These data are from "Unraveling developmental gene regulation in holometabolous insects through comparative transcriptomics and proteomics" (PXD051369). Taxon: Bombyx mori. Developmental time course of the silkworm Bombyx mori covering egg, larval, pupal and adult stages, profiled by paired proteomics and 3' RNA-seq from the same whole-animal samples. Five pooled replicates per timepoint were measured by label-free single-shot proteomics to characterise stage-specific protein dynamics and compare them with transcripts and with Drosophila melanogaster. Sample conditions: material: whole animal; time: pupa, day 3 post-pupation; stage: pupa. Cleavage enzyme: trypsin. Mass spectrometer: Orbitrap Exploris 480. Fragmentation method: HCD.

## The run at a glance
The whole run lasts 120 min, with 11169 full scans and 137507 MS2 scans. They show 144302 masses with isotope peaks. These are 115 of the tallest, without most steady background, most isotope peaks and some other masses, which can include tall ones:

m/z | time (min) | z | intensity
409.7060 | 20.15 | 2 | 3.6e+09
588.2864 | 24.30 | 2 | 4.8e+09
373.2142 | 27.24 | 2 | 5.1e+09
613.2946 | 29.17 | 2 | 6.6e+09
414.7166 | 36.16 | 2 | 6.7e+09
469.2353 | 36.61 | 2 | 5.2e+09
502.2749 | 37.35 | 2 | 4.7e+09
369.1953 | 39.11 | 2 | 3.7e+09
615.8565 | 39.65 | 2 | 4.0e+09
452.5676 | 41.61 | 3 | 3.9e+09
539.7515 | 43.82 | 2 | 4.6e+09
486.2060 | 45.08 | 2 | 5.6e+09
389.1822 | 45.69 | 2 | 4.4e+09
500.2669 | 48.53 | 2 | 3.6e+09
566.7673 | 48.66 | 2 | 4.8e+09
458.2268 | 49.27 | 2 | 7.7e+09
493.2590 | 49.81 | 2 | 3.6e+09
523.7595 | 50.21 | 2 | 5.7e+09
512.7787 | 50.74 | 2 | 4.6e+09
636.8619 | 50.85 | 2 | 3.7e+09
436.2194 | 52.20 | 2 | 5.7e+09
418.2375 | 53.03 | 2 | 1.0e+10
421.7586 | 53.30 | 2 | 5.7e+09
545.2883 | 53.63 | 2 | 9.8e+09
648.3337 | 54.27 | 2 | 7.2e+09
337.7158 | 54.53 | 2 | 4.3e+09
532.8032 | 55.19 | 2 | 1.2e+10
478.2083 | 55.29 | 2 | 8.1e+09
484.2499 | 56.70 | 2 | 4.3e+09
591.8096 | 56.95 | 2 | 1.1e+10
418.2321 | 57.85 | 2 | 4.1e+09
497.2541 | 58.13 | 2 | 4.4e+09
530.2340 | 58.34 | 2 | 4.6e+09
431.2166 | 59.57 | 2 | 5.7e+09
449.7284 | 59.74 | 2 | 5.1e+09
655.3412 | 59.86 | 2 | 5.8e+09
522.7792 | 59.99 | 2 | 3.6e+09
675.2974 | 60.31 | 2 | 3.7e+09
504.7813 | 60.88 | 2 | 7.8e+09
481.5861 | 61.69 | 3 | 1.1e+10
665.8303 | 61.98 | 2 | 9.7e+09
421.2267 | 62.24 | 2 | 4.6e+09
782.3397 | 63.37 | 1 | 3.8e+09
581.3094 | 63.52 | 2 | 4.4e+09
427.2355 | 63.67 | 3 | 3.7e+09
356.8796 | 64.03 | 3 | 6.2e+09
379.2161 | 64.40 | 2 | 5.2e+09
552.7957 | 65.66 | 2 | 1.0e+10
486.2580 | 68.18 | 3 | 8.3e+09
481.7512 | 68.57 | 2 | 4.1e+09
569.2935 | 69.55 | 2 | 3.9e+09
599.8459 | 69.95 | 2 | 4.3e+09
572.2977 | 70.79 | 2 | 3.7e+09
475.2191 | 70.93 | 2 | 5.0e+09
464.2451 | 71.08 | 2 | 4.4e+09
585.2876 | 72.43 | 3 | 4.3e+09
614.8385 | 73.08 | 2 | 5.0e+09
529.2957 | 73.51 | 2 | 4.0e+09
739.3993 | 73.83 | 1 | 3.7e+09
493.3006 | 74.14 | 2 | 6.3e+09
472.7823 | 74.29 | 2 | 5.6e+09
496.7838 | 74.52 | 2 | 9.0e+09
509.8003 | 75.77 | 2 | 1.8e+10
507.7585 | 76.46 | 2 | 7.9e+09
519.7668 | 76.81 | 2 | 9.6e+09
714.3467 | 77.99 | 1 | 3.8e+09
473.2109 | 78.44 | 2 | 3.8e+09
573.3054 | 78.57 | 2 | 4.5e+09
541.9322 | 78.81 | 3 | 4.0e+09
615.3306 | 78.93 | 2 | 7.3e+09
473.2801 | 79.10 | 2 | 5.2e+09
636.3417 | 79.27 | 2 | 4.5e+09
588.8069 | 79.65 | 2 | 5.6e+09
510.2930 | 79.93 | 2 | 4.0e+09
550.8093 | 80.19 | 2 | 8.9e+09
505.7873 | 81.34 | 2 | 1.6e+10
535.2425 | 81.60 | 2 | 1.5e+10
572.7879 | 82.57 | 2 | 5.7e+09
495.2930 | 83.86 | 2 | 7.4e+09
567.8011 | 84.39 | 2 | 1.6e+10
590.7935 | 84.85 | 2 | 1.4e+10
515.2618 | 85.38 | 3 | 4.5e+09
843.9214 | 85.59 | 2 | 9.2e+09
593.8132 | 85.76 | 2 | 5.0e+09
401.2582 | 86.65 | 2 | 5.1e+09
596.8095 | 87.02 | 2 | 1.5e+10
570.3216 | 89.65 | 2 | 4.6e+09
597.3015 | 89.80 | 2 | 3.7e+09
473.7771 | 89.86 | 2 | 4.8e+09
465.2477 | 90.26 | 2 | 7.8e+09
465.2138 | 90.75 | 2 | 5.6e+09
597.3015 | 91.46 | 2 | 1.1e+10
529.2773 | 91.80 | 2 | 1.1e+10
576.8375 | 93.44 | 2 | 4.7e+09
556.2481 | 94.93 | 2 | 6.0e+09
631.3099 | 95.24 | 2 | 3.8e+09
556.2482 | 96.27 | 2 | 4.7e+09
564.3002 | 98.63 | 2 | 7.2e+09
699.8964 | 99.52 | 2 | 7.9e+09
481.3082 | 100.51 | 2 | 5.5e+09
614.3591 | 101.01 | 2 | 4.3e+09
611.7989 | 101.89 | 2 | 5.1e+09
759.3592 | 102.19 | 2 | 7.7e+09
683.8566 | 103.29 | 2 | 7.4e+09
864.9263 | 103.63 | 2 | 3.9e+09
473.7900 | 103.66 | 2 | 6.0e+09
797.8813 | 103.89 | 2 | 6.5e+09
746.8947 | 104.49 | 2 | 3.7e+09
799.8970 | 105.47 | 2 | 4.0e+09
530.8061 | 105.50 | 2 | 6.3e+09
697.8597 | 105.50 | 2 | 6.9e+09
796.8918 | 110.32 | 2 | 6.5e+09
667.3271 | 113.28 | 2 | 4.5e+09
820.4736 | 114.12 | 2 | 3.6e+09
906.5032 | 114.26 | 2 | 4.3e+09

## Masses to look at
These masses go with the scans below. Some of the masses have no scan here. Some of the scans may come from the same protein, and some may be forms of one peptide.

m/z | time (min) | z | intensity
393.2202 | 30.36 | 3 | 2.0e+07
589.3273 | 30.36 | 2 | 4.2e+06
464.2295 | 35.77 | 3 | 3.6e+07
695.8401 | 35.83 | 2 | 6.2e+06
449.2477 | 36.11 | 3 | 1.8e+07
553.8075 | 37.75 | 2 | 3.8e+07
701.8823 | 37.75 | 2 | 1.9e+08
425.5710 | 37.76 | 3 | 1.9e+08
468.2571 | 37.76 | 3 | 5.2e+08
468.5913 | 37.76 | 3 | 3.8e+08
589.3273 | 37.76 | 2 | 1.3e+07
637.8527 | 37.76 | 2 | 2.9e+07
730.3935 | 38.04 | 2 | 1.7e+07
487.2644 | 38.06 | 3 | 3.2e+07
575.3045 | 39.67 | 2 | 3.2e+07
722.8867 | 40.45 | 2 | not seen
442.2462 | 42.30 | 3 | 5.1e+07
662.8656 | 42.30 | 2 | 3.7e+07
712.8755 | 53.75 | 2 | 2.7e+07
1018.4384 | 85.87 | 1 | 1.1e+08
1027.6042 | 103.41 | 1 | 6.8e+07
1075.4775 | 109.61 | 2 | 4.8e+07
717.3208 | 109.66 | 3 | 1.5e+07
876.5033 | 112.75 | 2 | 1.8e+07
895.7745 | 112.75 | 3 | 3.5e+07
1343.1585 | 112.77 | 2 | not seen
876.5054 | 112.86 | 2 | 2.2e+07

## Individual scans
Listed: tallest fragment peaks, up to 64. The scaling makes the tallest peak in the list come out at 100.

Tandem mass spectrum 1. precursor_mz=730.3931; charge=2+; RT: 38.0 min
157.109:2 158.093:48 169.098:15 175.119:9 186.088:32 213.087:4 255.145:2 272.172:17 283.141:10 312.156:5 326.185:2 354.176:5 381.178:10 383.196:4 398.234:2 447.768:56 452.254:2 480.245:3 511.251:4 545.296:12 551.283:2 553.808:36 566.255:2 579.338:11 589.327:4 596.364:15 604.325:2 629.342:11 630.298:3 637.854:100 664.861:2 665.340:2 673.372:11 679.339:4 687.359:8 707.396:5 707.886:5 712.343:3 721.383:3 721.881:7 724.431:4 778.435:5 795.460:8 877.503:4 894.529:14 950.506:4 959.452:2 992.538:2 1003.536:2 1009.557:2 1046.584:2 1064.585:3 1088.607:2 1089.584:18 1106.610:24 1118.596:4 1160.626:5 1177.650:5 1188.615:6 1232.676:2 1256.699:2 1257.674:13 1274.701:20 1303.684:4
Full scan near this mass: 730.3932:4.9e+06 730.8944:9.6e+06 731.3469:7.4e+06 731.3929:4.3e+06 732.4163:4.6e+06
Putative peptide: (cam)-GAPAPDVAQPARPR
Conf.: 0.90
From: Peptidase C1A papain C-terminal domain-containing protein (A0A8R1WHM5)
Fragment matches: y1+ 175.119, y2+ 272.172, y5+ 596.364, y7+ 795.460, y7++ 398.234, y8+ 894.529, y8++ 447.768, y9+ 1009.557, y10+ 1106.610, y10++ 553.808, y11+ 1177.650, y11++ 589.327, y12+ 1274.701, y12++ 637.854, y13++ 673.372, b2+ 186.088, b3+ 283.141, b4+ 354.176, b6+ 566.255, b12+ 1188.615, y1-H2O+ 157.109, y5-NH3+ 579.338, y6-NH3+ 707.396, y7-NH3+ 778.435, y8-NH3+ 877.503, y9-NH3+ 992.538, y10-H2O+ 1088.607, y10-NH3+ 1089.584, y10-NH3++ 545.296, y11-NH3+ 1160.626, y12-H2O+ 1256.699, y12-NH3+ 1257.674, y12-NH3++ 629.342, y13-NH3++ 664.861, a2+ 158.093, a3+ 255.145, a4+ 326.185, prec-H2O++ 721.383, prec-NH3++ 721.881, internal-AP 169.098, internal-PD 213.087, internal-PDV 312.156, internal-PAPD 381.178, internal-APDV 383.196, internal-PAPDV 480.245, internal-PDVAQ 511.251, internal-PAPDVA 551.283

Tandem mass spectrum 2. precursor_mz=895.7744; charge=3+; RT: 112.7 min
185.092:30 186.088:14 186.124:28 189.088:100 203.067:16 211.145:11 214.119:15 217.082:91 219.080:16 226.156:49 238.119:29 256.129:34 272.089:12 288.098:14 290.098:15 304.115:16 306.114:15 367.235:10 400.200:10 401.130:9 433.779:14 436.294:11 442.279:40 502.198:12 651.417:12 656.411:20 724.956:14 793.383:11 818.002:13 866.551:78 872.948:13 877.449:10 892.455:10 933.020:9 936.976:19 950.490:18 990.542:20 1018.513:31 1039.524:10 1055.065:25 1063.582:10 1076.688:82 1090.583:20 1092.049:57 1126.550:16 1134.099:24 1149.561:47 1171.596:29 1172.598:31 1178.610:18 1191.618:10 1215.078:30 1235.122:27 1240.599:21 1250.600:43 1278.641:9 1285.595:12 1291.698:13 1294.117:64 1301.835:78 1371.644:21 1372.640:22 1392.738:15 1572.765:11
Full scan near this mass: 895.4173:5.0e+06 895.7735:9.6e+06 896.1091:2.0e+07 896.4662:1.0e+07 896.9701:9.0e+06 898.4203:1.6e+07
Putative peptide: SESDSAEDDDWFPKPIPITIPLGR
Conf.: 0.99
From: Peptidase C1A papain C-terminal domain-containing protein (A0A8R1WHM5)
Fragment matches: y4+ 442.279, y6+ 656.411, y8+ 866.551, y8++ 433.779, y10+ 1076.688, y12+ 1301.835, y12++ 651.417, y13++ 724.956, y14++ 818.002, y16++ 933.020, y17++ 990.542, y18++ 1055.065, y19++ 1090.583, y20++ 1134.099, y21++ 1191.618, y22++ 1235.122, b2+ 217.082, b3+ 304.115, b4-H2O+ 401.130, a2+ 189.088, internal-SD 203.067, internal-PI 211.145, internal-PK 226.156, internal-SDS-H2O 272.089, internal-SDS 290.098, internal-PKPI 436.294
Probable second peptide in the scan: AM(ox)SIMNSFVNDIFER/2 at m/z 895.42, with b2+ 219.080, b3+ 306.114, y6+ 793.383, y7+ 892.455, y8+ 1039.524, y10+ 1240.599, y11+ 1371.644

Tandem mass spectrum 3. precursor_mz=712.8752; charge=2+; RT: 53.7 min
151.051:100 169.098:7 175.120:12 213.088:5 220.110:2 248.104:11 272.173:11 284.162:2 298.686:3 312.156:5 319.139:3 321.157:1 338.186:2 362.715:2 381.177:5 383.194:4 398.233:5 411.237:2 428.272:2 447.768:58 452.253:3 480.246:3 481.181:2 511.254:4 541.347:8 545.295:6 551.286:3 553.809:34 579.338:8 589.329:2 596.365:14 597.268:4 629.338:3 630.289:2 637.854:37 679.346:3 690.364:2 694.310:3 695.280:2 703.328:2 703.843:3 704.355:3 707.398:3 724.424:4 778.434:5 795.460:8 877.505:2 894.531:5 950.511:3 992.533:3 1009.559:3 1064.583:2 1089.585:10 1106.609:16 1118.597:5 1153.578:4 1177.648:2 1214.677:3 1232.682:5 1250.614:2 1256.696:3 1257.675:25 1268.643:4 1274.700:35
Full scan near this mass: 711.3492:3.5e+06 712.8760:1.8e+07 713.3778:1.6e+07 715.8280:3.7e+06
Putative peptide: unassigned

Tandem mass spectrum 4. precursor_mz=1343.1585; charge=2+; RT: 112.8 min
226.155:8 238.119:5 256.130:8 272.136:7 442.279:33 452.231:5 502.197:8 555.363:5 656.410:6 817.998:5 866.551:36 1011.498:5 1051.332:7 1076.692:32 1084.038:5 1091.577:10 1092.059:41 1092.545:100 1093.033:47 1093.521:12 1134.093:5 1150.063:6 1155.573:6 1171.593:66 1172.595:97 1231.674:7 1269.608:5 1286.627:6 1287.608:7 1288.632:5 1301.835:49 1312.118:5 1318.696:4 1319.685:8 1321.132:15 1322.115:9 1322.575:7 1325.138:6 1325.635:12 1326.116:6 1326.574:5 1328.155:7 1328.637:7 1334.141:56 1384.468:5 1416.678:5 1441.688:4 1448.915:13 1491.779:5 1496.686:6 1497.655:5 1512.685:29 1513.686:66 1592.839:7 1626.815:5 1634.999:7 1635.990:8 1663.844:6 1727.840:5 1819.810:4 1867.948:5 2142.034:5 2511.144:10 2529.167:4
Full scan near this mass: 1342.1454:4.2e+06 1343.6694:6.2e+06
The same neutral mass as scan 2, in a different charge state and at about the same time. The peaks in common include that scan's y4+, y6+, y8+, y10+, y12+, y14++ and y20++.
Putative peptide: SESDSAEDDDWFPKPIPITIPLGR
Conf.: 0.90
From: Peptidase C1A papain C-terminal domain-containing protein (A0A8R1WHM5)
Fragment matches: y4+ 442.279, y5+ 555.363, y6+ 656.410, y8+ 866.551, y10+ 1076.692, y12+ 1301.835, y13+ 1448.915, y14+ 1634.999, y14++ 817.998, y20++ 1134.093, b10+ 1051.332, b12+ 1384.468, prec-H2O++ 1334.141, y14+ iso1 1635.990

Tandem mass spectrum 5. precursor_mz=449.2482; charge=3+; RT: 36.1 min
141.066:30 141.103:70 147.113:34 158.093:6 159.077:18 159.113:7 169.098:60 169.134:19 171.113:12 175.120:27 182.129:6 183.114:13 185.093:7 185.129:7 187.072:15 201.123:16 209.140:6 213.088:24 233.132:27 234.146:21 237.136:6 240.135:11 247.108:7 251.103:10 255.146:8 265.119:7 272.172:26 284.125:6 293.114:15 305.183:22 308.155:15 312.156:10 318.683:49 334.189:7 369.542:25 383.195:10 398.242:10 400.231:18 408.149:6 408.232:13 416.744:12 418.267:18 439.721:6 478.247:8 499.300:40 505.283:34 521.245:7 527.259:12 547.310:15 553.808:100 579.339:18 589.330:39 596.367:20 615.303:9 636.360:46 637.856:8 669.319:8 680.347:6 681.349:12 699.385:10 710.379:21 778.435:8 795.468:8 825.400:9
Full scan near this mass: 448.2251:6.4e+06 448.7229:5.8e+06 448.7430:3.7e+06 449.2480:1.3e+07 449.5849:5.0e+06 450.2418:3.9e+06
Against scan 1, this peptide measures about 114.05 Da lighter. Shared peaks include scan 1's y1+, y2+, y5+, y7+, y10++, y11++ and y12++. Shifted by that mass: scan 1's b3+ to 169.098 (b2+ here), b4+ to 240.135 (b3+ here).
Putative peptide: APAPDVAQPARPR
Conf.: 0.99
From: Peptidase C1A papain C-terminal domain-containing protein (A0A8R1WHM5)
Fragment matches: y1+ 175.120, y2+ 272.172, y5+ 596.367, y7+ 795.468, y9++ 505.283, y10++ 553.808, y10+++ 369.542, y11++ 589.330, y12++ 637.856, b2+ 169.098, b3+ 240.135, y1-NH3+ 158.093, y2-NH3+ 255.146, y5-NH3+ 579.339, y7-NH3+ 778.435, a2+ 141.103, internal-VA 171.113, internal-PD-CO 185.093, internal-PD 213.088, internal-APD 284.125, internal-PDV 312.156, internal-APDV 383.195

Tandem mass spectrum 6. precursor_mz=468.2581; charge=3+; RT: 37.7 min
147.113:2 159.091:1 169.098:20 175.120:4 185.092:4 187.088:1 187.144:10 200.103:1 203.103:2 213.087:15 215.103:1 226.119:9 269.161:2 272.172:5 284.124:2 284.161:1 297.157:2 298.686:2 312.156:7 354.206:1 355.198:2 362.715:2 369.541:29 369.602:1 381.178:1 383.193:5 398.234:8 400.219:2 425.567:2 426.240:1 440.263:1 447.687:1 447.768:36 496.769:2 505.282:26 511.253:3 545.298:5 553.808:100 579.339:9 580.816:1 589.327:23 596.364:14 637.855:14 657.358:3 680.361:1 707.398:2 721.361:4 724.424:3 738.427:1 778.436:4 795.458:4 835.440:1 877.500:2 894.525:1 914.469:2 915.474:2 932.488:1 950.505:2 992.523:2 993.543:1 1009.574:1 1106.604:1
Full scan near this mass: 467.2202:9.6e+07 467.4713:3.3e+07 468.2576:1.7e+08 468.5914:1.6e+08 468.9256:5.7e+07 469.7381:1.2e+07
Relative to scan 1, the neutral mass is about 57.02 Da lighter. Recurring here: scan 1's y7+, y7++, y8+, y8++, y10+, y10++, y11++ and y12++. Shifted by that mass: that scan's b3+ to 226.119, b4+ to 297.157.
Putative peptide: GAPAPDVAQPARPR
Conf.: 0.99
From: Peptidase C1A papain C-terminal domain-containing protein (A0A8R1WHM5)
Fragment matches: y1+ 175.120, y2+ 272.172, y5+ 596.364, y5++ 298.686, y6+ 724.424, y6++ 362.715, y7+ 795.458, y7++ 398.234, y8+ 894.525, y8++ 447.768, y9++ 505.282, y10+ 1106.604, y10++ 553.808, y11++ 589.327, y12++ 637.855, b3+ 226.119, b4+ 297.157, y5-NH3+ 579.339, y6-NH3+ 707.398, y6-NH3++ 354.206, y7-NH3+ 778.436, y8-NH3+ 877.500, y9-NH3+ 992.523, y9-NH3++ 496.769, y10-NH3++ 545.298, y11-NH3++ 580.816, a4+ 269.161, internal-AP 169.098, internal-PD-CO 185.092, internal-AQ 200.103, internal-PD 213.087, internal-DV 215.103, internal-APD 284.124, internal-PDV 312.156, internal-PAPD 381.178, internal-APDV 383.193, internal-PDVAQ 511.253

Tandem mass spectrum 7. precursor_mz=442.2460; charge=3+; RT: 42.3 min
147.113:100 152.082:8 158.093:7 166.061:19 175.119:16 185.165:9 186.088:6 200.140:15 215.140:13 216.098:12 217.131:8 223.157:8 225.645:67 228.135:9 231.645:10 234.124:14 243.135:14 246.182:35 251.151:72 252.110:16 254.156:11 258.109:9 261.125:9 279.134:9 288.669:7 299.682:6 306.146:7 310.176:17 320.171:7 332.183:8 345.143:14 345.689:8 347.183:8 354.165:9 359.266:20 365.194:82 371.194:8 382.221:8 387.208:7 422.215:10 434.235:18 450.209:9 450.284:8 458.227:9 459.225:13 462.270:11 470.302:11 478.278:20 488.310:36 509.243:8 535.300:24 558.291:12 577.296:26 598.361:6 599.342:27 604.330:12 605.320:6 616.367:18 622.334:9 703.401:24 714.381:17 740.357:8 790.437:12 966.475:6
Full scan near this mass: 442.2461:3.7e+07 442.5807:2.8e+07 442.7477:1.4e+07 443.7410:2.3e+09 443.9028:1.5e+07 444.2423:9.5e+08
Putative peptide: IHNIGSSQELVK
Conf.: 0.99
From: Peptidase C1A papain C-terminal domain-containing protein (A0A8R1WHM5)
Fragment matches: y1+ 147.113, y2+ 246.182, y3+ 359.266, y4+ 488.310, y5+ 616.367, y6+ 703.401, y7+ 790.437, b2+ 251.151, b3+ 365.194, b4+ 478.278, b5+ 535.300, b6+ 622.334, b9+ 966.475, y4-H2O+ 470.302, y5-H2O+ 598.361, y5-NH3+ 599.342, y5-H2O++ 299.682, y7-NH3++ 387.208, b3-H2O+ 347.183, a2+ 223.157, a4+ 450.284, internal-NI-CO 200.140, internal-EL-CO 215.140, internal-SQ 216.098, internal-NI 228.135, internal-EL 243.135, internal-HN 252.110, internal-QE 258.109, internal-SQE 345.143, internal-QEL 371.194, internal-HNIG 422.215, internal-SQEL 458.227

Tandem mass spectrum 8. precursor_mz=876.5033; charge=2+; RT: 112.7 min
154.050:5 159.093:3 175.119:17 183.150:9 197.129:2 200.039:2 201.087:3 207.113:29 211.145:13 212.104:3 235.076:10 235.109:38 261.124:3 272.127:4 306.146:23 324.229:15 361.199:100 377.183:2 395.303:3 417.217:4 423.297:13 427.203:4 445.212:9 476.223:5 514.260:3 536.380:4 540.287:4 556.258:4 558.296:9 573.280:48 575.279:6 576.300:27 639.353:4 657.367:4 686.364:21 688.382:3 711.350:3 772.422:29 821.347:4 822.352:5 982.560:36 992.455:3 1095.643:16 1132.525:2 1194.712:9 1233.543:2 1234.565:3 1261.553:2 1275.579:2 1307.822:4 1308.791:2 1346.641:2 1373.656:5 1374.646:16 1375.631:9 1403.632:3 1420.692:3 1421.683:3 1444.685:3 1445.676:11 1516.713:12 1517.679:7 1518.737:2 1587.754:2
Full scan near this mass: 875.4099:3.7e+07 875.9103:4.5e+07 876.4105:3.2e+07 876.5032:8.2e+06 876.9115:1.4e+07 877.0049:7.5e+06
Putative peptide: SM(ox)PLLVLPIPVPASSSK
Conf.: 0.90
From: Peptidase C1A papain C-terminal domain-containing protein (A0A8R1WHM5)
Fragment matches: y6+ 576.300, y8+ 772.422, y10+ 982.560, y11+ 1095.643, y12+ 1194.712, b2+ 235.076, b4+ 445.212, b5+ 558.296, b6+ 657.367, b4-H2O+ 427.203, b5-H2O+ 540.287, b6-H2O+ 639.353, a4+ 417.217, internal-PLL 324.229, internal-PLLV 423.297, internal-PLLVL 536.380

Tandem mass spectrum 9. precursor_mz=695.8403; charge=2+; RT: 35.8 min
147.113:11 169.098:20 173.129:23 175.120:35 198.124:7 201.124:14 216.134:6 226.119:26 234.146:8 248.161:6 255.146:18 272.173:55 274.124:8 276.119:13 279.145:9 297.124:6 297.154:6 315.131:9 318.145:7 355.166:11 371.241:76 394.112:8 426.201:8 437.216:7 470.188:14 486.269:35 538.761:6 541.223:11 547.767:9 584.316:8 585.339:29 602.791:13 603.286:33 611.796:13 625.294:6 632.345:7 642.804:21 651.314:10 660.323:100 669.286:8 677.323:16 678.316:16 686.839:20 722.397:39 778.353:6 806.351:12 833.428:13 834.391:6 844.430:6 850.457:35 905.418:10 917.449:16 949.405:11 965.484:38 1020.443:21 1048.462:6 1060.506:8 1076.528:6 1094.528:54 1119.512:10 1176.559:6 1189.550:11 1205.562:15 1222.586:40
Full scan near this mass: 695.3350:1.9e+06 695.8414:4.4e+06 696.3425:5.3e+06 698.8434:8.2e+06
Putative peptide: APQEDQHVDVPR
Conf.: 0.99
From: Peptidase C1A papain C-terminal domain-containing protein (A0A8R1WHM5)
Fragment matches: y1+ 175.120, y2+ 272.173, y3+ 371.241, y4+ 486.269, y5+ 585.339, y6+ 722.397, y7+ 850.457, y8+ 965.484, y9+ 1094.528, y9++ 547.767, y10+ 1222.586, y10++ 611.796, y11++ 660.323, b2+ 169.098, b3+ 297.154, b4+ 426.201, b5+ 541.223, b6+ 669.286, b7+ 806.351, b8+ 905.418, b9+ 1020.443, b10+ 1119.512, y2-NH3+ 255.146, y7-NH3+ 833.428, y9-H2O++ 538.761, y10-NH3+ 1205.562, y10-H2O++ 602.791, y10-NH3++ 603.286, y11-H2O++ 651.314, b3-H2O+ 279.145, a7+ 778.353, prec-H2O++ 686.839, internal-PQ-CO 198.124, internal-PQ 226.119, internal-PQED 470.188

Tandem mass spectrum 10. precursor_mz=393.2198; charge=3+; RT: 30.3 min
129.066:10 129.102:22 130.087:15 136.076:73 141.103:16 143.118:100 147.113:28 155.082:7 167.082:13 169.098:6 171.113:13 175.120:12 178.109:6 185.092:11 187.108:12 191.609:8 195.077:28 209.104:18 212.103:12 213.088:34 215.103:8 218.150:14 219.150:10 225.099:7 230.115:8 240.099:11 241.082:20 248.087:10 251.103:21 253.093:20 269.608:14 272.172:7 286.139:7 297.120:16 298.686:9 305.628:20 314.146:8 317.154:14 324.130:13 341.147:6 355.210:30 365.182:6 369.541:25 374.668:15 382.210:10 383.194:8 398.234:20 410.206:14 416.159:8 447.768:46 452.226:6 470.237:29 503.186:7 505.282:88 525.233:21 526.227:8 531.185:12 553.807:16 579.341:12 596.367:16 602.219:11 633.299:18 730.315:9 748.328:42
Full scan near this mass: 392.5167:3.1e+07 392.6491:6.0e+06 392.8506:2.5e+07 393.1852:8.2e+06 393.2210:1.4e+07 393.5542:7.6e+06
Compared with scan 5, the neutral mass is about 168.09 Da lighter. Recurring here: scan 5's b2+, y1+, y2+, y5+, y9++, y10++ and y10+++.
Putative peptide: APDVAQPARPR
Conf.: 0.99
From: Peptidase C1A papain C-terminal domain-containing protein (A0A8R1WHM5)
Fragment matches: y1+ 175.120, y2+ 272.172, y5+ 596.367, y5++ 298.686, y7++ 398.234, y8++ 447.768, y9++ 505.282, y10++ 553.807, y10+++ 369.541, b2+ 169.098, b4+ 383.194, y5-NH3+ 579.341, b4-H2O+ 365.182, a2+ 141.103, internal-DVA 286.139

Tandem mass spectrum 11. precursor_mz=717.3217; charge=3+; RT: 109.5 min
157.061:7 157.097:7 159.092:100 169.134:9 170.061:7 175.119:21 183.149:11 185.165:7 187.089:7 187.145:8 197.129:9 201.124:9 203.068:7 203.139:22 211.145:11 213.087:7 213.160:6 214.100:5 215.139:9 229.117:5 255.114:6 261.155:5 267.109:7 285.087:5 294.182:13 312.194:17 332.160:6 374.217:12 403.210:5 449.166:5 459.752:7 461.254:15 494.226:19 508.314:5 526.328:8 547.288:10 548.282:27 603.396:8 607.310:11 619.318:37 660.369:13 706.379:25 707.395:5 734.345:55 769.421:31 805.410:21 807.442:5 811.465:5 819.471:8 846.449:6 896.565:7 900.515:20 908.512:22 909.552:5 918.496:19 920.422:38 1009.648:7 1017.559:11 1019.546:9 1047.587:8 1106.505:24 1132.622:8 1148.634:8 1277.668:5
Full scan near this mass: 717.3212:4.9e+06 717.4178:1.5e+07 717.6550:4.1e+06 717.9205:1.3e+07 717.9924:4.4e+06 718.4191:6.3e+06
Putative peptide: SDYTETFTVWWDASSGAAR
Conf.: 0.99
From: Peptidase C1A papain C-terminal domain-containing protein (A0A8R1WHM5)
Fragment matches: y1+ 175.119, y4+ 374.217, y6+ 548.282, y7+ 619.318, y8+ 734.345, y9+ 920.422, y10+ 1106.505, b2+ 203.068, b4-H2O+ 449.166, imm(W) 159.092

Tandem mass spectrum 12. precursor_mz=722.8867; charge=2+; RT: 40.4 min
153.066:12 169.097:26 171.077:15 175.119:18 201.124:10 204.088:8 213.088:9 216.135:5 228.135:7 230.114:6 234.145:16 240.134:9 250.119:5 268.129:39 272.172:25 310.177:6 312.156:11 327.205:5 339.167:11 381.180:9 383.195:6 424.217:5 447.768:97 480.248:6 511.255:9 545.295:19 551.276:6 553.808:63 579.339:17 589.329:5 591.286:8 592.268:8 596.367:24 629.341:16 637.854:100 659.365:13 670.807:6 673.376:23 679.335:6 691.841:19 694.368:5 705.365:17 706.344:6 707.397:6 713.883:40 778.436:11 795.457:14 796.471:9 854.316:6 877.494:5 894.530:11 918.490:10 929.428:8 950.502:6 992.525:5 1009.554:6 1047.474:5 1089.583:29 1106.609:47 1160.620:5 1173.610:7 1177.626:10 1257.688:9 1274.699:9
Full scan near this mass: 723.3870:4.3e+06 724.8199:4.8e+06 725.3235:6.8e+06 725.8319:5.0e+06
Relative to scan 1, this peptide measures about 15.01 Da lighter. The peaks in common include that scan's y8++, y9+, y10+, y10++, y11++, y12+, y12++ and y13++. Moved by the same mass: that scan's b2+ to 171.077, b3+ to 268.129, b4+ to 339.167, b12+ to 1173.610.
Putative peptide: (ac)-GAPAPDVAQPARPR
Conf.: 0.90
From: Peptidase C1A papain C-terminal domain-containing protein (A0A8R1WHM5)
Fragment matches: y1+ 175.119, y2+ 272.172, y5+ 596.367, y7+ 795.457, y8+ 894.530, y8++ 447.768, y9+ 1009.554, y10+ 1106.609, y10++ 553.808, y11++ 589.329, y12+ 1274.699, y12++ 637.854, y13++ 673.376, b2+ 171.077, b3+ 268.129, b4+ 339.167, b12+ 1173.610, y5-NH3+ 579.339, y6-NH3+ 707.397, y7-NH3+ 778.436, y9-NH3+ 992.525, y10-NH3+ 1089.583, y10-NH3++ 545.295, y11-NH3+ 1160.620, y12-NH3++ 629.341, b2-H2O+ 153.066, b3-H2O+ 250.119, a3+ 240.134, prec-H2O++ 713.883, internal-AP 169.097, internal-PD 213.088, internal-PDV 312.156, internal-PAPD 381.180, internal-APDV 383.195, internal-PAPDV 480.248, internal-PDVAQ 511.255

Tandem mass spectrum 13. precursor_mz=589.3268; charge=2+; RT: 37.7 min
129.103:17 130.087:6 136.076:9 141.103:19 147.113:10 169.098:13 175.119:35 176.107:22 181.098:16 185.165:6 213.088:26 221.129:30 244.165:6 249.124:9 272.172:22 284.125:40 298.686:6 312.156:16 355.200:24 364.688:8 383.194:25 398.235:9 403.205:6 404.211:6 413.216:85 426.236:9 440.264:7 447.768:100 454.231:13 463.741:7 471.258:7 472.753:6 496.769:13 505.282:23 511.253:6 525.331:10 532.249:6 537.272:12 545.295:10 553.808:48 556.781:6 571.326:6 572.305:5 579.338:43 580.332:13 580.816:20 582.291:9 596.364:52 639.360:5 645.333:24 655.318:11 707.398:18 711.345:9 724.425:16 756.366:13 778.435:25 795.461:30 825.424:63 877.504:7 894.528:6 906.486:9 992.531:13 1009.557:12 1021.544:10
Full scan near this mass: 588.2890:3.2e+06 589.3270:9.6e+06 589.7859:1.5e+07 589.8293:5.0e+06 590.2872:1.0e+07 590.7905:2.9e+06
Same neutral mass as scan 10, in a different charge state, but 7 min later. Shared peaks include scan 10's y1+, y2+, y5+, y5++, y7++, y8++, y9++ and y10++.
Putative peptide: APDVAQPARPR
Conf.: 0.99
From: Peptidase C1A papain C-terminal domain-containing protein (A0A8R1WHM5)
Fragment matches: y1+ 175.119, y2+ 272.172, y5+ 596.364, y5++ 298.686, y6+ 724.425, y7+ 795.461, y7++ 398.235, y8+ 894.528, y8++ 447.768, y9+ 1009.557, y9++ 505.282, y10++ 553.808, b2+ 169.098, b3+ 284.125, b4+ 383.194, b5+ 454.231, b6+ 582.291, b9+ 906.486, y5-NH3+ 579.338, y6-NH3+ 707.398, y7-NH3+ 778.435, y8-NH3+ 877.504, y9-NH3+ 992.531, y9-NH3++ 496.769, y10-NH3++ 545.295, a2+ 141.103, a4+ 355.200, a5+ 426.236, prec-NH3++ 580.816, internal-PD 213.088, internal-PDV 312.156, internal-PDVAQ 511.253

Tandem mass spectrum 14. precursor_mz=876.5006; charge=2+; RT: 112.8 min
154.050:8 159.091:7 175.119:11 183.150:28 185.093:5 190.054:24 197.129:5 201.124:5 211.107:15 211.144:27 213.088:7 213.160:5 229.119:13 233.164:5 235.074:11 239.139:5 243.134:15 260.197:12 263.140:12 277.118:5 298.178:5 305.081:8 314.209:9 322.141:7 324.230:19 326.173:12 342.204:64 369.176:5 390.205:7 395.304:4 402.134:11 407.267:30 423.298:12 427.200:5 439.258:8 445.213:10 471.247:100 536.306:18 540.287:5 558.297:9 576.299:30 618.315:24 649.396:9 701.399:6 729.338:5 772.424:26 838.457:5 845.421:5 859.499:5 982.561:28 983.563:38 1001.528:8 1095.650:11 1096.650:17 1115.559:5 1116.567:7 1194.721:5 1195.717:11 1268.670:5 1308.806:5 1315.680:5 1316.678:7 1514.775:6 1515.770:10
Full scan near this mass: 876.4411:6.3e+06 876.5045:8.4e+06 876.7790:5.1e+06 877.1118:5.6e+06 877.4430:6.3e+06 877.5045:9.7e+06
The same precursor as scan 8 and at about the same time. Shared peaks include that scan's b2+, b4+, b5+, y6+, y8+, y10+, y11+ and y12+.
Putative peptide: SM(ox)PLLVLPIPVPASSSK
Conf.: 0.90
From: Peptidase C1A papain C-terminal domain-containing protein (A0A8R1WHM5)
Fragment matches: y6+ 576.299, y8+ 772.424, y10+ 982.561, y11+ 1095.650, y12+ 1194.721, b2+ 235.074, b4+ 445.213, b5+ 558.297, y4-H2O+ 390.205, b4-H2O+ 427.200, b5-H2O+ 540.287

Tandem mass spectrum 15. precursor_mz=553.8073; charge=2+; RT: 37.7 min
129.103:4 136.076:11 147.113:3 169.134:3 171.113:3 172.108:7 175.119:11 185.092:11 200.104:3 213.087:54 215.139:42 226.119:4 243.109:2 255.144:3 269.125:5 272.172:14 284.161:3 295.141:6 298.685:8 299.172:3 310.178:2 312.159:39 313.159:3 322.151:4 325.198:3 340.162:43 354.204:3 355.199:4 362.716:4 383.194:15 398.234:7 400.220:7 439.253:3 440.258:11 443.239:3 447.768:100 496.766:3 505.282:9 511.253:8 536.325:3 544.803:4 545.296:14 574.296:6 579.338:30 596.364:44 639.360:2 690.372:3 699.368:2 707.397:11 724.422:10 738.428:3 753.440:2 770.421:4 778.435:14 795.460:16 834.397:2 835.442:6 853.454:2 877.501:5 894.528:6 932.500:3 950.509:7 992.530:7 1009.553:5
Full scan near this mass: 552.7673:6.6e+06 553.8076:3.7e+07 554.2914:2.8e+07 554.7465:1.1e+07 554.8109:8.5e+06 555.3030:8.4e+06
Against scan 10, this peptide measures about 71.04 Da lighter. Recurring here: scan 10's y1+, y2+, y5+, y5++, y7++, y8++ and y9++. Moved by the same mass: that scan's b4+ to 312.159 (b3+ here).
Putative peptide: PDVAQPARPR
Conf.: 0.99
From: Peptidase C1A papain C-terminal domain-containing protein (A0A8R1WHM5)
Fragment matches: y1+ 175.119, y2+ 272.172, y5+ 596.364, y5++ 298.685, y6+ 724.422, y6++ 362.716, y7+ 795.460, y7++ 398.234, y8+ 894.528, y8++ 447.768, y9+ 1009.553, y9++ 505.282, b2+ 213.087, b3+ 312.159, b4+ 383.194, b5+ 511.253, b8+ 835.442, b9+ 932.500, y2-NH3+ 255.144, y5-NH3+ 579.338, y6-NH3+ 707.397, y6-NH3++ 354.204, y7-NH3+ 778.435, y8-NH3+ 877.501, y8-NH3++ 439.253, y9-NH3+ 992.530, y9-NH3++ 496.766, a2+ 185.092, a3+ 284.161, a4+ 355.199, prec-H2O++ 544.803, prec-NH3++ 545.296, internal-VA 171.113, internal-AQ-CO 172.108, internal-AQ 200.104, internal-QP 226.119, internal-VAQ 299.172, internal-PAR 325.198

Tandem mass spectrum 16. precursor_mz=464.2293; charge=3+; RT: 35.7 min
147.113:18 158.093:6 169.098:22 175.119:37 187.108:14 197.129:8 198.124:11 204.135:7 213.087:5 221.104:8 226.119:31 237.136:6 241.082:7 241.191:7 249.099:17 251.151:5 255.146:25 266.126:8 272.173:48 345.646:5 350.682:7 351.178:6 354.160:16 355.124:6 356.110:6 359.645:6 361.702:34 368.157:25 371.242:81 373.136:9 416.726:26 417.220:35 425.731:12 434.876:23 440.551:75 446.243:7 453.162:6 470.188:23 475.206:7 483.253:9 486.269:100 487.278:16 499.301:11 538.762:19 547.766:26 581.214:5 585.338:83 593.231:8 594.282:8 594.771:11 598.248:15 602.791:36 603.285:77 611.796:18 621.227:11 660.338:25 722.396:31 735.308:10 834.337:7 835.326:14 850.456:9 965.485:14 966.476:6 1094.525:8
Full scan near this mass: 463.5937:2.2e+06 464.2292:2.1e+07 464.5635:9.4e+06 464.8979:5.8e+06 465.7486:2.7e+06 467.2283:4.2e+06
The same neutral mass as scan 9, in a different charge state and at about the same time. Shared peaks include that scan's y4+, y5+, y6+, y7+, y8+, y9+, y9++ and y10++.
Putative peptide: APQEDQHVDVPR
Conf.: 0.99
From: Peptidase C1A papain C-terminal domain-containing protein (A0A8R1WHM5)
Fragment matches: y1+ 175.119, y2+ 272.173, y3+ 371.242, y4+ 486.269, y5+ 585.338, y6+ 722.396, y6++ 361.702, y7+ 850.456, y7++ 425.731, y8+ 965.485, y9+ 1094.525, y9++ 547.766, y10++ 611.796, y11+++ 440.551, b2+ 169.098, y1-NH3+ 158.093, y2-NH3+ 255.146, y7-H2O++ 416.726, y7-NH3++ 417.220, y9-H2O++ 538.762, y10-H2O++ 602.791, y10-NH3++ 603.285, internal-VP 197.129, internal-PQ-CO 198.124, internal-PQ 226.119, internal-HV 237.136, internal-QH 266.126, internal-QED-H2O 355.124, internal-QED 373.136, internal-PQED 470.188, internal-PQEDQ 598.248, internal-PQEDQH 735.308

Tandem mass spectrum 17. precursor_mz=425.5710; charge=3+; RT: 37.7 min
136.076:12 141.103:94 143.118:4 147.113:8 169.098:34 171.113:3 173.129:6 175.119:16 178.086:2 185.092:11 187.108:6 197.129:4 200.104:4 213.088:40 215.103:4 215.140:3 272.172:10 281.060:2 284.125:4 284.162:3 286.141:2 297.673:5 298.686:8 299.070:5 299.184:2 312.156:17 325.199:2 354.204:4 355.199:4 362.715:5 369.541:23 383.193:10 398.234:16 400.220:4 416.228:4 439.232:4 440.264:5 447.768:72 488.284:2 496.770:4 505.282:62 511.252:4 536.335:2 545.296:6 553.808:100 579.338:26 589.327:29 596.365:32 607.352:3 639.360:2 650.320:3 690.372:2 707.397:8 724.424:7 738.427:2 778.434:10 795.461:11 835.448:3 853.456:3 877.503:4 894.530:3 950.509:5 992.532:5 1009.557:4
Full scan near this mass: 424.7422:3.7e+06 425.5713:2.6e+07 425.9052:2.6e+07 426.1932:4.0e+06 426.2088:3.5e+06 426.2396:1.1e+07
Compared with scan 5, this peptide measures about 71.03 Da lighter. Recurring here: that scan's y1+, y2+, y5+, y7+, y9++, y10++, y10+++ and y11++. Moved by the same mass: scan 5's b3+ to 169.098 (b2+ here).
Putative peptide: PAPDVAQPARPR
Conf.: 0.99
From: Peptidase C1A papain C-terminal domain-containing protein (A0A8R1WHM5)
Fragment matches: y1+ 175.119, y2+ 272.172, y5+ 596.365, y5++ 298.686, y6+ 724.424, y6++ 362.715, y7+ 795.461, y7++ 398.234, y8+ 894.530, y8++ 447.768, y9+ 1009.557, y9++ 505.282, y10++ 553.808, y10+++ 369.541, y11++ 589.327, b2+ 169.098, y5-NH3+ 579.338, y6-NH3+ 707.397, y6-NH3++ 354.204, y7-NH3+ 778.434, y8-NH3+ 877.503, y9-NH3+ 992.532, y9-NH3++ 496.770, y10-NH3++ 545.296, a2+ 141.103, internal-VA-CO 143.118, internal-VA 171.113, internal-PD-CO 185.092, internal-DV-CO 187.108, internal-AQ 200.104, internal-PD 213.088, internal-DV 215.103, internal-APD 284.125, internal-DVA 286.141, internal-PDV 312.156, internal-PAR 325.199, internal-APDV 383.193, internal-PDVAQ 511.252

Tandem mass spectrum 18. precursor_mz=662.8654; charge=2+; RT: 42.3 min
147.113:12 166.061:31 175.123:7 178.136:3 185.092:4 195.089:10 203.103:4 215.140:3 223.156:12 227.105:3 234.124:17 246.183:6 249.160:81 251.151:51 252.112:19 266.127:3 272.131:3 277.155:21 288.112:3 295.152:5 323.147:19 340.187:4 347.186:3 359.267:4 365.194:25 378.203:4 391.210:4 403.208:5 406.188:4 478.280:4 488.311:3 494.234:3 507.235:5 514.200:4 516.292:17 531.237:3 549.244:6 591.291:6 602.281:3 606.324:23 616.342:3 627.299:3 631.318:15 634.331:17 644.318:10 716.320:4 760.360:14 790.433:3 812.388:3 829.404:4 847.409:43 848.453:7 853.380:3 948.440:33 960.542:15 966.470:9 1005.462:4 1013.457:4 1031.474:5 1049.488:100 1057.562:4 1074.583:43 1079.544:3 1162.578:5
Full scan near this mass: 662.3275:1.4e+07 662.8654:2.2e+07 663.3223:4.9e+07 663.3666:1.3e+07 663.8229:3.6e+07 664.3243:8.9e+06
The same neutral mass as scan 7, in a different charge state and at about the same time. Recurring here: scan 7's b3+, b4+, b9+, y1+, y2+, y3+, y4+ and y7+.
Putative peptide: IHNIGSSQELVK
Conf.: 0.99
From: Peptidase C1A papain C-terminal domain-containing protein (A0A8R1WHM5)
Fragment matches: y1+ 147.113, y2+ 246.183, y3+ 359.267, y4+ 488.311, y7+ 790.433, y9+ 960.542, y10+ 1074.583, y11++ 606.324, b2+ 251.151, b3+ 365.194, b4+ 478.280, b9+ 966.470, b10+ 1079.544, y10-NH3+ 1057.562, b3-H2O+ 347.186, a2+ 223.156

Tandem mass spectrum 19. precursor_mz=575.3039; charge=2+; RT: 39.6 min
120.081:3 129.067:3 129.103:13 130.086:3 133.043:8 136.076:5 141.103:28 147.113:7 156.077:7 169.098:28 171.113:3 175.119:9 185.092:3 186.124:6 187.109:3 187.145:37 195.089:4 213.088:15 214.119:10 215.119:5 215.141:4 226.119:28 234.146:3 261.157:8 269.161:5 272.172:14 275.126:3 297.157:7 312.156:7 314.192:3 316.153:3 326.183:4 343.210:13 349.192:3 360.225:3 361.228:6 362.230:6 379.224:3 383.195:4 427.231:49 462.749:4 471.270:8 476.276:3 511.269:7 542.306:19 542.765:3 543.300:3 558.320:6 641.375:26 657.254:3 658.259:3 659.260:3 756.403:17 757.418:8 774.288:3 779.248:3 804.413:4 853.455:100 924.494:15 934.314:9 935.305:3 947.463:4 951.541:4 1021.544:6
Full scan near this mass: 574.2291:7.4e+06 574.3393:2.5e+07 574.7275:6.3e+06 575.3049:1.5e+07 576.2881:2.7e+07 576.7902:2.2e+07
Compared with scan 6, the neutral mass is about 253.16 Da lighter. Recurring here: that scan's b3+, b4+ and y1+. Moved by the same mass: scan 6's y5+ to 343.210 (y3+ here), y6+ to 471.270 (y4+ here), y7+ to 542.306 (y5+ here), y8+ to 641.375 (y6+ here), y10+ to 853.455 (y8+ here).
Putative peptide: GAPAPDVAQPAR
Conf.: 0.99
From: Peptidase C1A papain C-terminal domain-containing protein (A0A8R1WHM5)
Fragment matches: y1+ 175.119, y3+ 343.210, y4+ 471.270, y5+ 542.306, y6+ 641.375, y7+ 756.403, y8+ 853.455, y8++ 427.231, y9+ 924.494, y9++ 462.749, y10+ 1021.544, b2+ 129.067, b3+ 226.119, b4+ 297.157, y3-NH3+ 326.183, a4+ 269.161, internal-AP-CO 141.103, internal-AP 169.098, internal-VA 171.113, internal-PD-CO 185.092, internal-PD 213.088, internal-PDV 312.156, internal-APDV 383.195

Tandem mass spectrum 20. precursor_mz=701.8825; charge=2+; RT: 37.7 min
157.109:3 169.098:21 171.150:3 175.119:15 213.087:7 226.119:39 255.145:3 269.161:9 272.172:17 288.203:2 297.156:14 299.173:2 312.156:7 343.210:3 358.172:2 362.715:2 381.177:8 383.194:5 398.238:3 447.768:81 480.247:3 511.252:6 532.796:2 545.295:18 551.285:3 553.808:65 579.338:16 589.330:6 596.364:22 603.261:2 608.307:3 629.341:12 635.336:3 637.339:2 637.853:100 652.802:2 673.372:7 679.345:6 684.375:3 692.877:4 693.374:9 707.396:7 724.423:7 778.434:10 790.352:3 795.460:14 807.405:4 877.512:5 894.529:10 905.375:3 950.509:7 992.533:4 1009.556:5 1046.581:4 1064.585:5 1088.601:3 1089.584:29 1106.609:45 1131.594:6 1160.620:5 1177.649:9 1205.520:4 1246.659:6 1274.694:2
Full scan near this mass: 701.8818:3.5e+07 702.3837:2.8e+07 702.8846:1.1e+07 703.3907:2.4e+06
Same neutral mass as scan 6, in a different charge state and at about the same time. Shared peaks include scan 6's y7+, y7++, y8+, y8++, y10+, y10++, y11++ and y12++.
Putative peptide: GAPAPDVAQPARPR
Conf.: 0.99
From: Peptidase C1A papain C-terminal domain-containing protein (A0A8R1WHM5)
Fragment matches: y1+ 175.119, y2+ 272.172, y5+ 596.364, y6+ 724.423, y7+ 795.460, y7++ 398.238, y8+ 894.529, y8++ 447.768, y9+ 1009.556, y10+ 1106.609, y10++ 553.808, y11+ 1177.649, y11++ 589.330, y12+ 1274.694, y12++ 637.853, y13++ 673.372, b3+ 226.119, b4+ 297.156, b7+ 608.307, b8+ 679.345, b9+ 807.405, b12+ 1131.594, y1-H2O+ 157.109, y2-NH3+ 255.145, y5-NH3+ 579.338, y6-NH3+ 707.396, y7-NH3+ 778.434, y9-NH3+ 992.533, y10-H2O+ 1088.601, y10-NH3+ 1089.584, y10-NH3++ 545.295, y11-NH3+ 1160.620, y12-NH3++ 629.341, a4+ 269.161, prec-H2O++ 692.877, prec-NH3++ 693.374, internal-AP 169.098, internal-PD 213.087, internal-VAQ 299.173, internal-PDV 312.156, internal-PAPD 381.177, internal-APDV 383.194, internal-PAPDV 480.247, internal-PDVAQ 511.252, internal-PAPDVA 551.285

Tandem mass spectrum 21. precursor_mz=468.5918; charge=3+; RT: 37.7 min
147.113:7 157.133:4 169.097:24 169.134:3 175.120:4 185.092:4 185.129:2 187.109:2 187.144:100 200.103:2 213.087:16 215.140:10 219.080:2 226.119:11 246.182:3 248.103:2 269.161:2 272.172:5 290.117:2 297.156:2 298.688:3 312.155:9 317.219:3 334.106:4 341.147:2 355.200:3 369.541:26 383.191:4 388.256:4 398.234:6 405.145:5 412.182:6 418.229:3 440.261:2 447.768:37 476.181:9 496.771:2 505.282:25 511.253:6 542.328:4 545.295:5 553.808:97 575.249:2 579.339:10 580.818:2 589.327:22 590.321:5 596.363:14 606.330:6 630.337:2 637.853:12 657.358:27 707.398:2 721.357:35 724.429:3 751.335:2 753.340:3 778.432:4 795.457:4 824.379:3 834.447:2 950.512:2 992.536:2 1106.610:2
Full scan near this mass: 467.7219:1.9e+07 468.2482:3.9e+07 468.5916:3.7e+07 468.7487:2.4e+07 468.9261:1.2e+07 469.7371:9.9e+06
Putative peptide: GAPAPDVAQPARPR as its M+1 isotope
Conf.: 0.99
From: Peptidase C1A papain C-terminal domain-containing protein (A0A8R1WHM5)
Fragment matches: y1+ 175.120, y2+ 272.172, y5+ 596.363, y5++ 298.688, y6+ 724.429, y7+ 795.457, y7++ 398.234, y8++ 447.768, y9++ 505.282, y10+ 1106.610, y10++ 553.808, y11++ 589.327, y12++ 637.853, b3+ 226.119, b4+ 297.156, y5-NH3+ 579.339, y6-NH3+ 707.398, y7-NH3+ 778.432, y9-NH3+ 992.536, y9-NH3++ 496.771, y10-NH3++ 545.295, y11-NH3++ 580.818, a4+ 269.161, internal-AP 169.097, internal-PD-CO 185.092, internal-AQ 200.103, internal-PD 213.087, internal-PDV 312.155, internal-APDV 383.191, internal-PDVAQ 511.253

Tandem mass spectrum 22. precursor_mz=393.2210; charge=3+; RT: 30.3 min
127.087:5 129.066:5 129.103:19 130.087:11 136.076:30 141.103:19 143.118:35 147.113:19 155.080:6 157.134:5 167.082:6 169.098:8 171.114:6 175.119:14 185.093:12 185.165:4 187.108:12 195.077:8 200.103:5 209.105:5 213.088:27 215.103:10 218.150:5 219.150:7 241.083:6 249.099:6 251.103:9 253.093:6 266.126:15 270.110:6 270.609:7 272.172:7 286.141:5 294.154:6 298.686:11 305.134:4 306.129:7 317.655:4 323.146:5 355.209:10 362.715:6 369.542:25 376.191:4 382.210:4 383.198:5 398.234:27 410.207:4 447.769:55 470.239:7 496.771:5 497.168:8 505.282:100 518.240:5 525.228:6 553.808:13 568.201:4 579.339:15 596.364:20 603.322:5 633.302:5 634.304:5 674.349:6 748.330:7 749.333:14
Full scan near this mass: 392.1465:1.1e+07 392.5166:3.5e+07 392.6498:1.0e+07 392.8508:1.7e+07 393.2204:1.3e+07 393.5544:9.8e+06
Same neutral mass as scan 13, at another charge, but 7 min earlier. The peaks in common include that scan's y1+, y2+, y5+, y5++, y7++, y8++, y9++ and y10++.
Putative peptide: APDVAQPARPR
Conf.: 0.99
From: Peptidase C1A papain C-terminal domain-containing protein (A0A8R1WHM5)
Fragment matches: y1+ 175.119, y2+ 272.172, y5+ 596.364, y5++ 298.686, y6++ 362.715, y7++ 398.234, y8++ 447.769, y9++ 505.282, y10++ 553.808, y10+++ 369.542, b2+ 169.098, b4+ 383.198, y5-NH3+ 579.339, y9-NH3++ 496.771, a2+ 141.103, internal-VA-CO 143.118, internal-VA 171.114, internal-PD-CO 185.093, internal-DV-CO 187.108, internal-AQ 200.103, internal-PD 213.088, internal-DV 215.103, internal-DVA 286.141

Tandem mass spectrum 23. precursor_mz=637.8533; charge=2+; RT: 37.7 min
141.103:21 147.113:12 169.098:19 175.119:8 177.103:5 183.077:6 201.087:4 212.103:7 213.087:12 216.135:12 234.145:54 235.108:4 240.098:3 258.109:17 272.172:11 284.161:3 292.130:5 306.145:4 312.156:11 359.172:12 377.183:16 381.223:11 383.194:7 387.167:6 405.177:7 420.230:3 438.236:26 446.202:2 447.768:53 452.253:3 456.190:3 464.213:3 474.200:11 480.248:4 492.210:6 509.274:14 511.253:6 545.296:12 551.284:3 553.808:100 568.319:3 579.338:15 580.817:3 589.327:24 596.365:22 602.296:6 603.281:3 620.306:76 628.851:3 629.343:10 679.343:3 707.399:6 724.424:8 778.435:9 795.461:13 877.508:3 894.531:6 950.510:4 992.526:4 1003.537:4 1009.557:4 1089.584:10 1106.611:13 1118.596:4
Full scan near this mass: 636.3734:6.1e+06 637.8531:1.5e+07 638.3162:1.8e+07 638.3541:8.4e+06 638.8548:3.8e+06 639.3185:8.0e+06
Same neutral mass as scan 17, at another charge and at about the same time. The peaks in common include scan 17's y5+, y6+, y7+, y8+, y8++, y9+, y10++ and y11++.
Putative peptide: PAPDVAQPARPR
Conf.: 0.99
From: Peptidase C1A papain C-terminal domain-containing protein (A0A8R1WHM5)
Fragment matches: y1+ 175.119, y2+ 272.172, y5+ 596.365, y6+ 724.424, y7+ 795.461, y8+ 894.531, y8++ 447.768, y9+ 1009.557, y10+ 1106.611, y10++ 553.808, y11++ 589.327, b2+ 169.098, b5+ 480.248, b6+ 551.284, b7+ 679.343, b10+ 1003.537, y5-NH3+ 579.338, y6-NH3+ 707.399, y7-NH3+ 778.435, y8-NH3+ 877.508, y9-NH3+ 992.526, y10-NH3+ 1089.584, y10-NH3++ 545.296, y11-NH3++ 580.817, a2+ 141.103, a5+ 452.253, prec-H2O++ 628.851, prec-NH3++ 629.343, internal-PD 213.087, internal-PDV 312.156, internal-APDV 383.194, internal-PDVAQ 511.253

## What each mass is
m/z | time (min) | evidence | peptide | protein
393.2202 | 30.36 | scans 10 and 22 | APDVAQPARPR | Peptidase C1A papain C-terminal domain-containing protein (A0A8R1WHM5)
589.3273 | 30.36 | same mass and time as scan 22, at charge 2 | APDVAQPARPR | Peptidase C1A papain C-terminal domain-containing protein (A0A8R1WHM5)
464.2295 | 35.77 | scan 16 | APQEDQHVDVPR | Peptidase C1A papain C-terminal domain-containing protein (A0A8R1WHM5)
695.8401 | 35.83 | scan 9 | APQEDQHVDVPR | Peptidase C1A papain C-terminal domain-containing protein (A0A8R1WHM5)
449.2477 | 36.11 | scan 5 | APAPDVAQPARPR | Peptidase C1A papain C-terminal domain-containing protein (A0A8R1WHM5)
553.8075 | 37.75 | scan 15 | PDVAQPARPR | Peptidase C1A papain C-terminal domain-containing protein (A0A8R1WHM5)
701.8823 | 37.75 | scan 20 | GAPAPDVAQPARPR | Peptidase C1A papain C-terminal domain-containing protein (A0A8R1WHM5)
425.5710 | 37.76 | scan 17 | PAPDVAQPARPR | Peptidase C1A papain C-terminal domain-containing protein (A0A8R1WHM5)
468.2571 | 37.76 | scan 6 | GAPAPDVAQPARPR | Peptidase C1A papain C-terminal domain-containing protein (A0A8R1WHM5)
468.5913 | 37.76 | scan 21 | GAPAPDVAQPARPR as its M+1 isotope | Peptidase C1A papain C-terminal domain-containing protein (A0A8R1WHM5)
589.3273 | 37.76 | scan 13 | APDVAQPARPR | Peptidase C1A papain C-terminal domain-containing protein (A0A8R1WHM5)
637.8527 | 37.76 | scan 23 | PAPDVAQPARPR | Peptidase C1A papain C-terminal domain-containing protein (A0A8R1WHM5)
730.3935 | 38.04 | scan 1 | (cam)-GAPAPDVAQPARPR | Peptidase C1A papain C-terminal domain-containing protein (A0A8R1WHM5)
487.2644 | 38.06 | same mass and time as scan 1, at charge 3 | (cam)-GAPAPDVAQPARPR | Peptidase C1A papain C-terminal domain-containing protein (A0A8R1WHM5)
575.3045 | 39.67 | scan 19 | GAPAPDVAQPAR | Peptidase C1A papain C-terminal domain-containing protein (A0A8R1WHM5)
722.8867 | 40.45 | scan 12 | (ac)-GAPAPDVAQPARPR | Peptidase C1A papain C-terminal domain-containing protein (A0A8R1WHM5)
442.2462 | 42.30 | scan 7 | IHNIGSSQELVK | Peptidase C1A papain C-terminal domain-containing protein (A0A8R1WHM5)
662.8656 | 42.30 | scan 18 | IHNIGSSQELVK | Peptidase C1A papain C-terminal domain-containing protein (A0A8R1WHM5)
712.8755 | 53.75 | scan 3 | unlabelled | -
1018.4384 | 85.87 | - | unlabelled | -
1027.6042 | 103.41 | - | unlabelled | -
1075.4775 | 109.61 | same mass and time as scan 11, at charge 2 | SDYTETFTVWWDASSGAAR | Peptidase C1A papain C-terminal domain-containing protein (A0A8R1WHM5)
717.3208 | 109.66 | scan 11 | SDYTETFTVWWDASSGAAR | Peptidase C1A papain C-terminal domain-containing protein (A0A8R1WHM5)
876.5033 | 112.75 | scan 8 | SM(ox)PLLVLPIPVPASSSK | Peptidase C1A papain C-terminal domain-containing protein (A0A8R1WHM5)
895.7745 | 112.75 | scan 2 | SESDSAEDDDWFPKPIPITIPLGR | Peptidase C1A papain C-terminal domain-containing protein (A0A8R1WHM5)
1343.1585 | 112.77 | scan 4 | SESDSAEDDDWFPKPIPITIPLGR | Peptidase C1A papain C-terminal domain-containing protein (A0A8R1WHM5)
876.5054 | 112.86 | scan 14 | SM(ox)PLLVLPIPVPASSSK | Peptidase C1A papain C-terminal domain-containing protein (A0A8R1WHM5)

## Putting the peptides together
- Scans 1, 2, 4, 5, 6, 7, 8, 9, 10, 11, 12, 13, 14, 15, 16, 17, 18, 19, 20, 21, 22 and 23: 11 peptides of Peptidase C1A papain C-terminal domain-containing protein (A0A8R1WHM5). These scans cover residues 64-87, 90-106, 164-187, 230-243 and 259-277 of its 820 residues.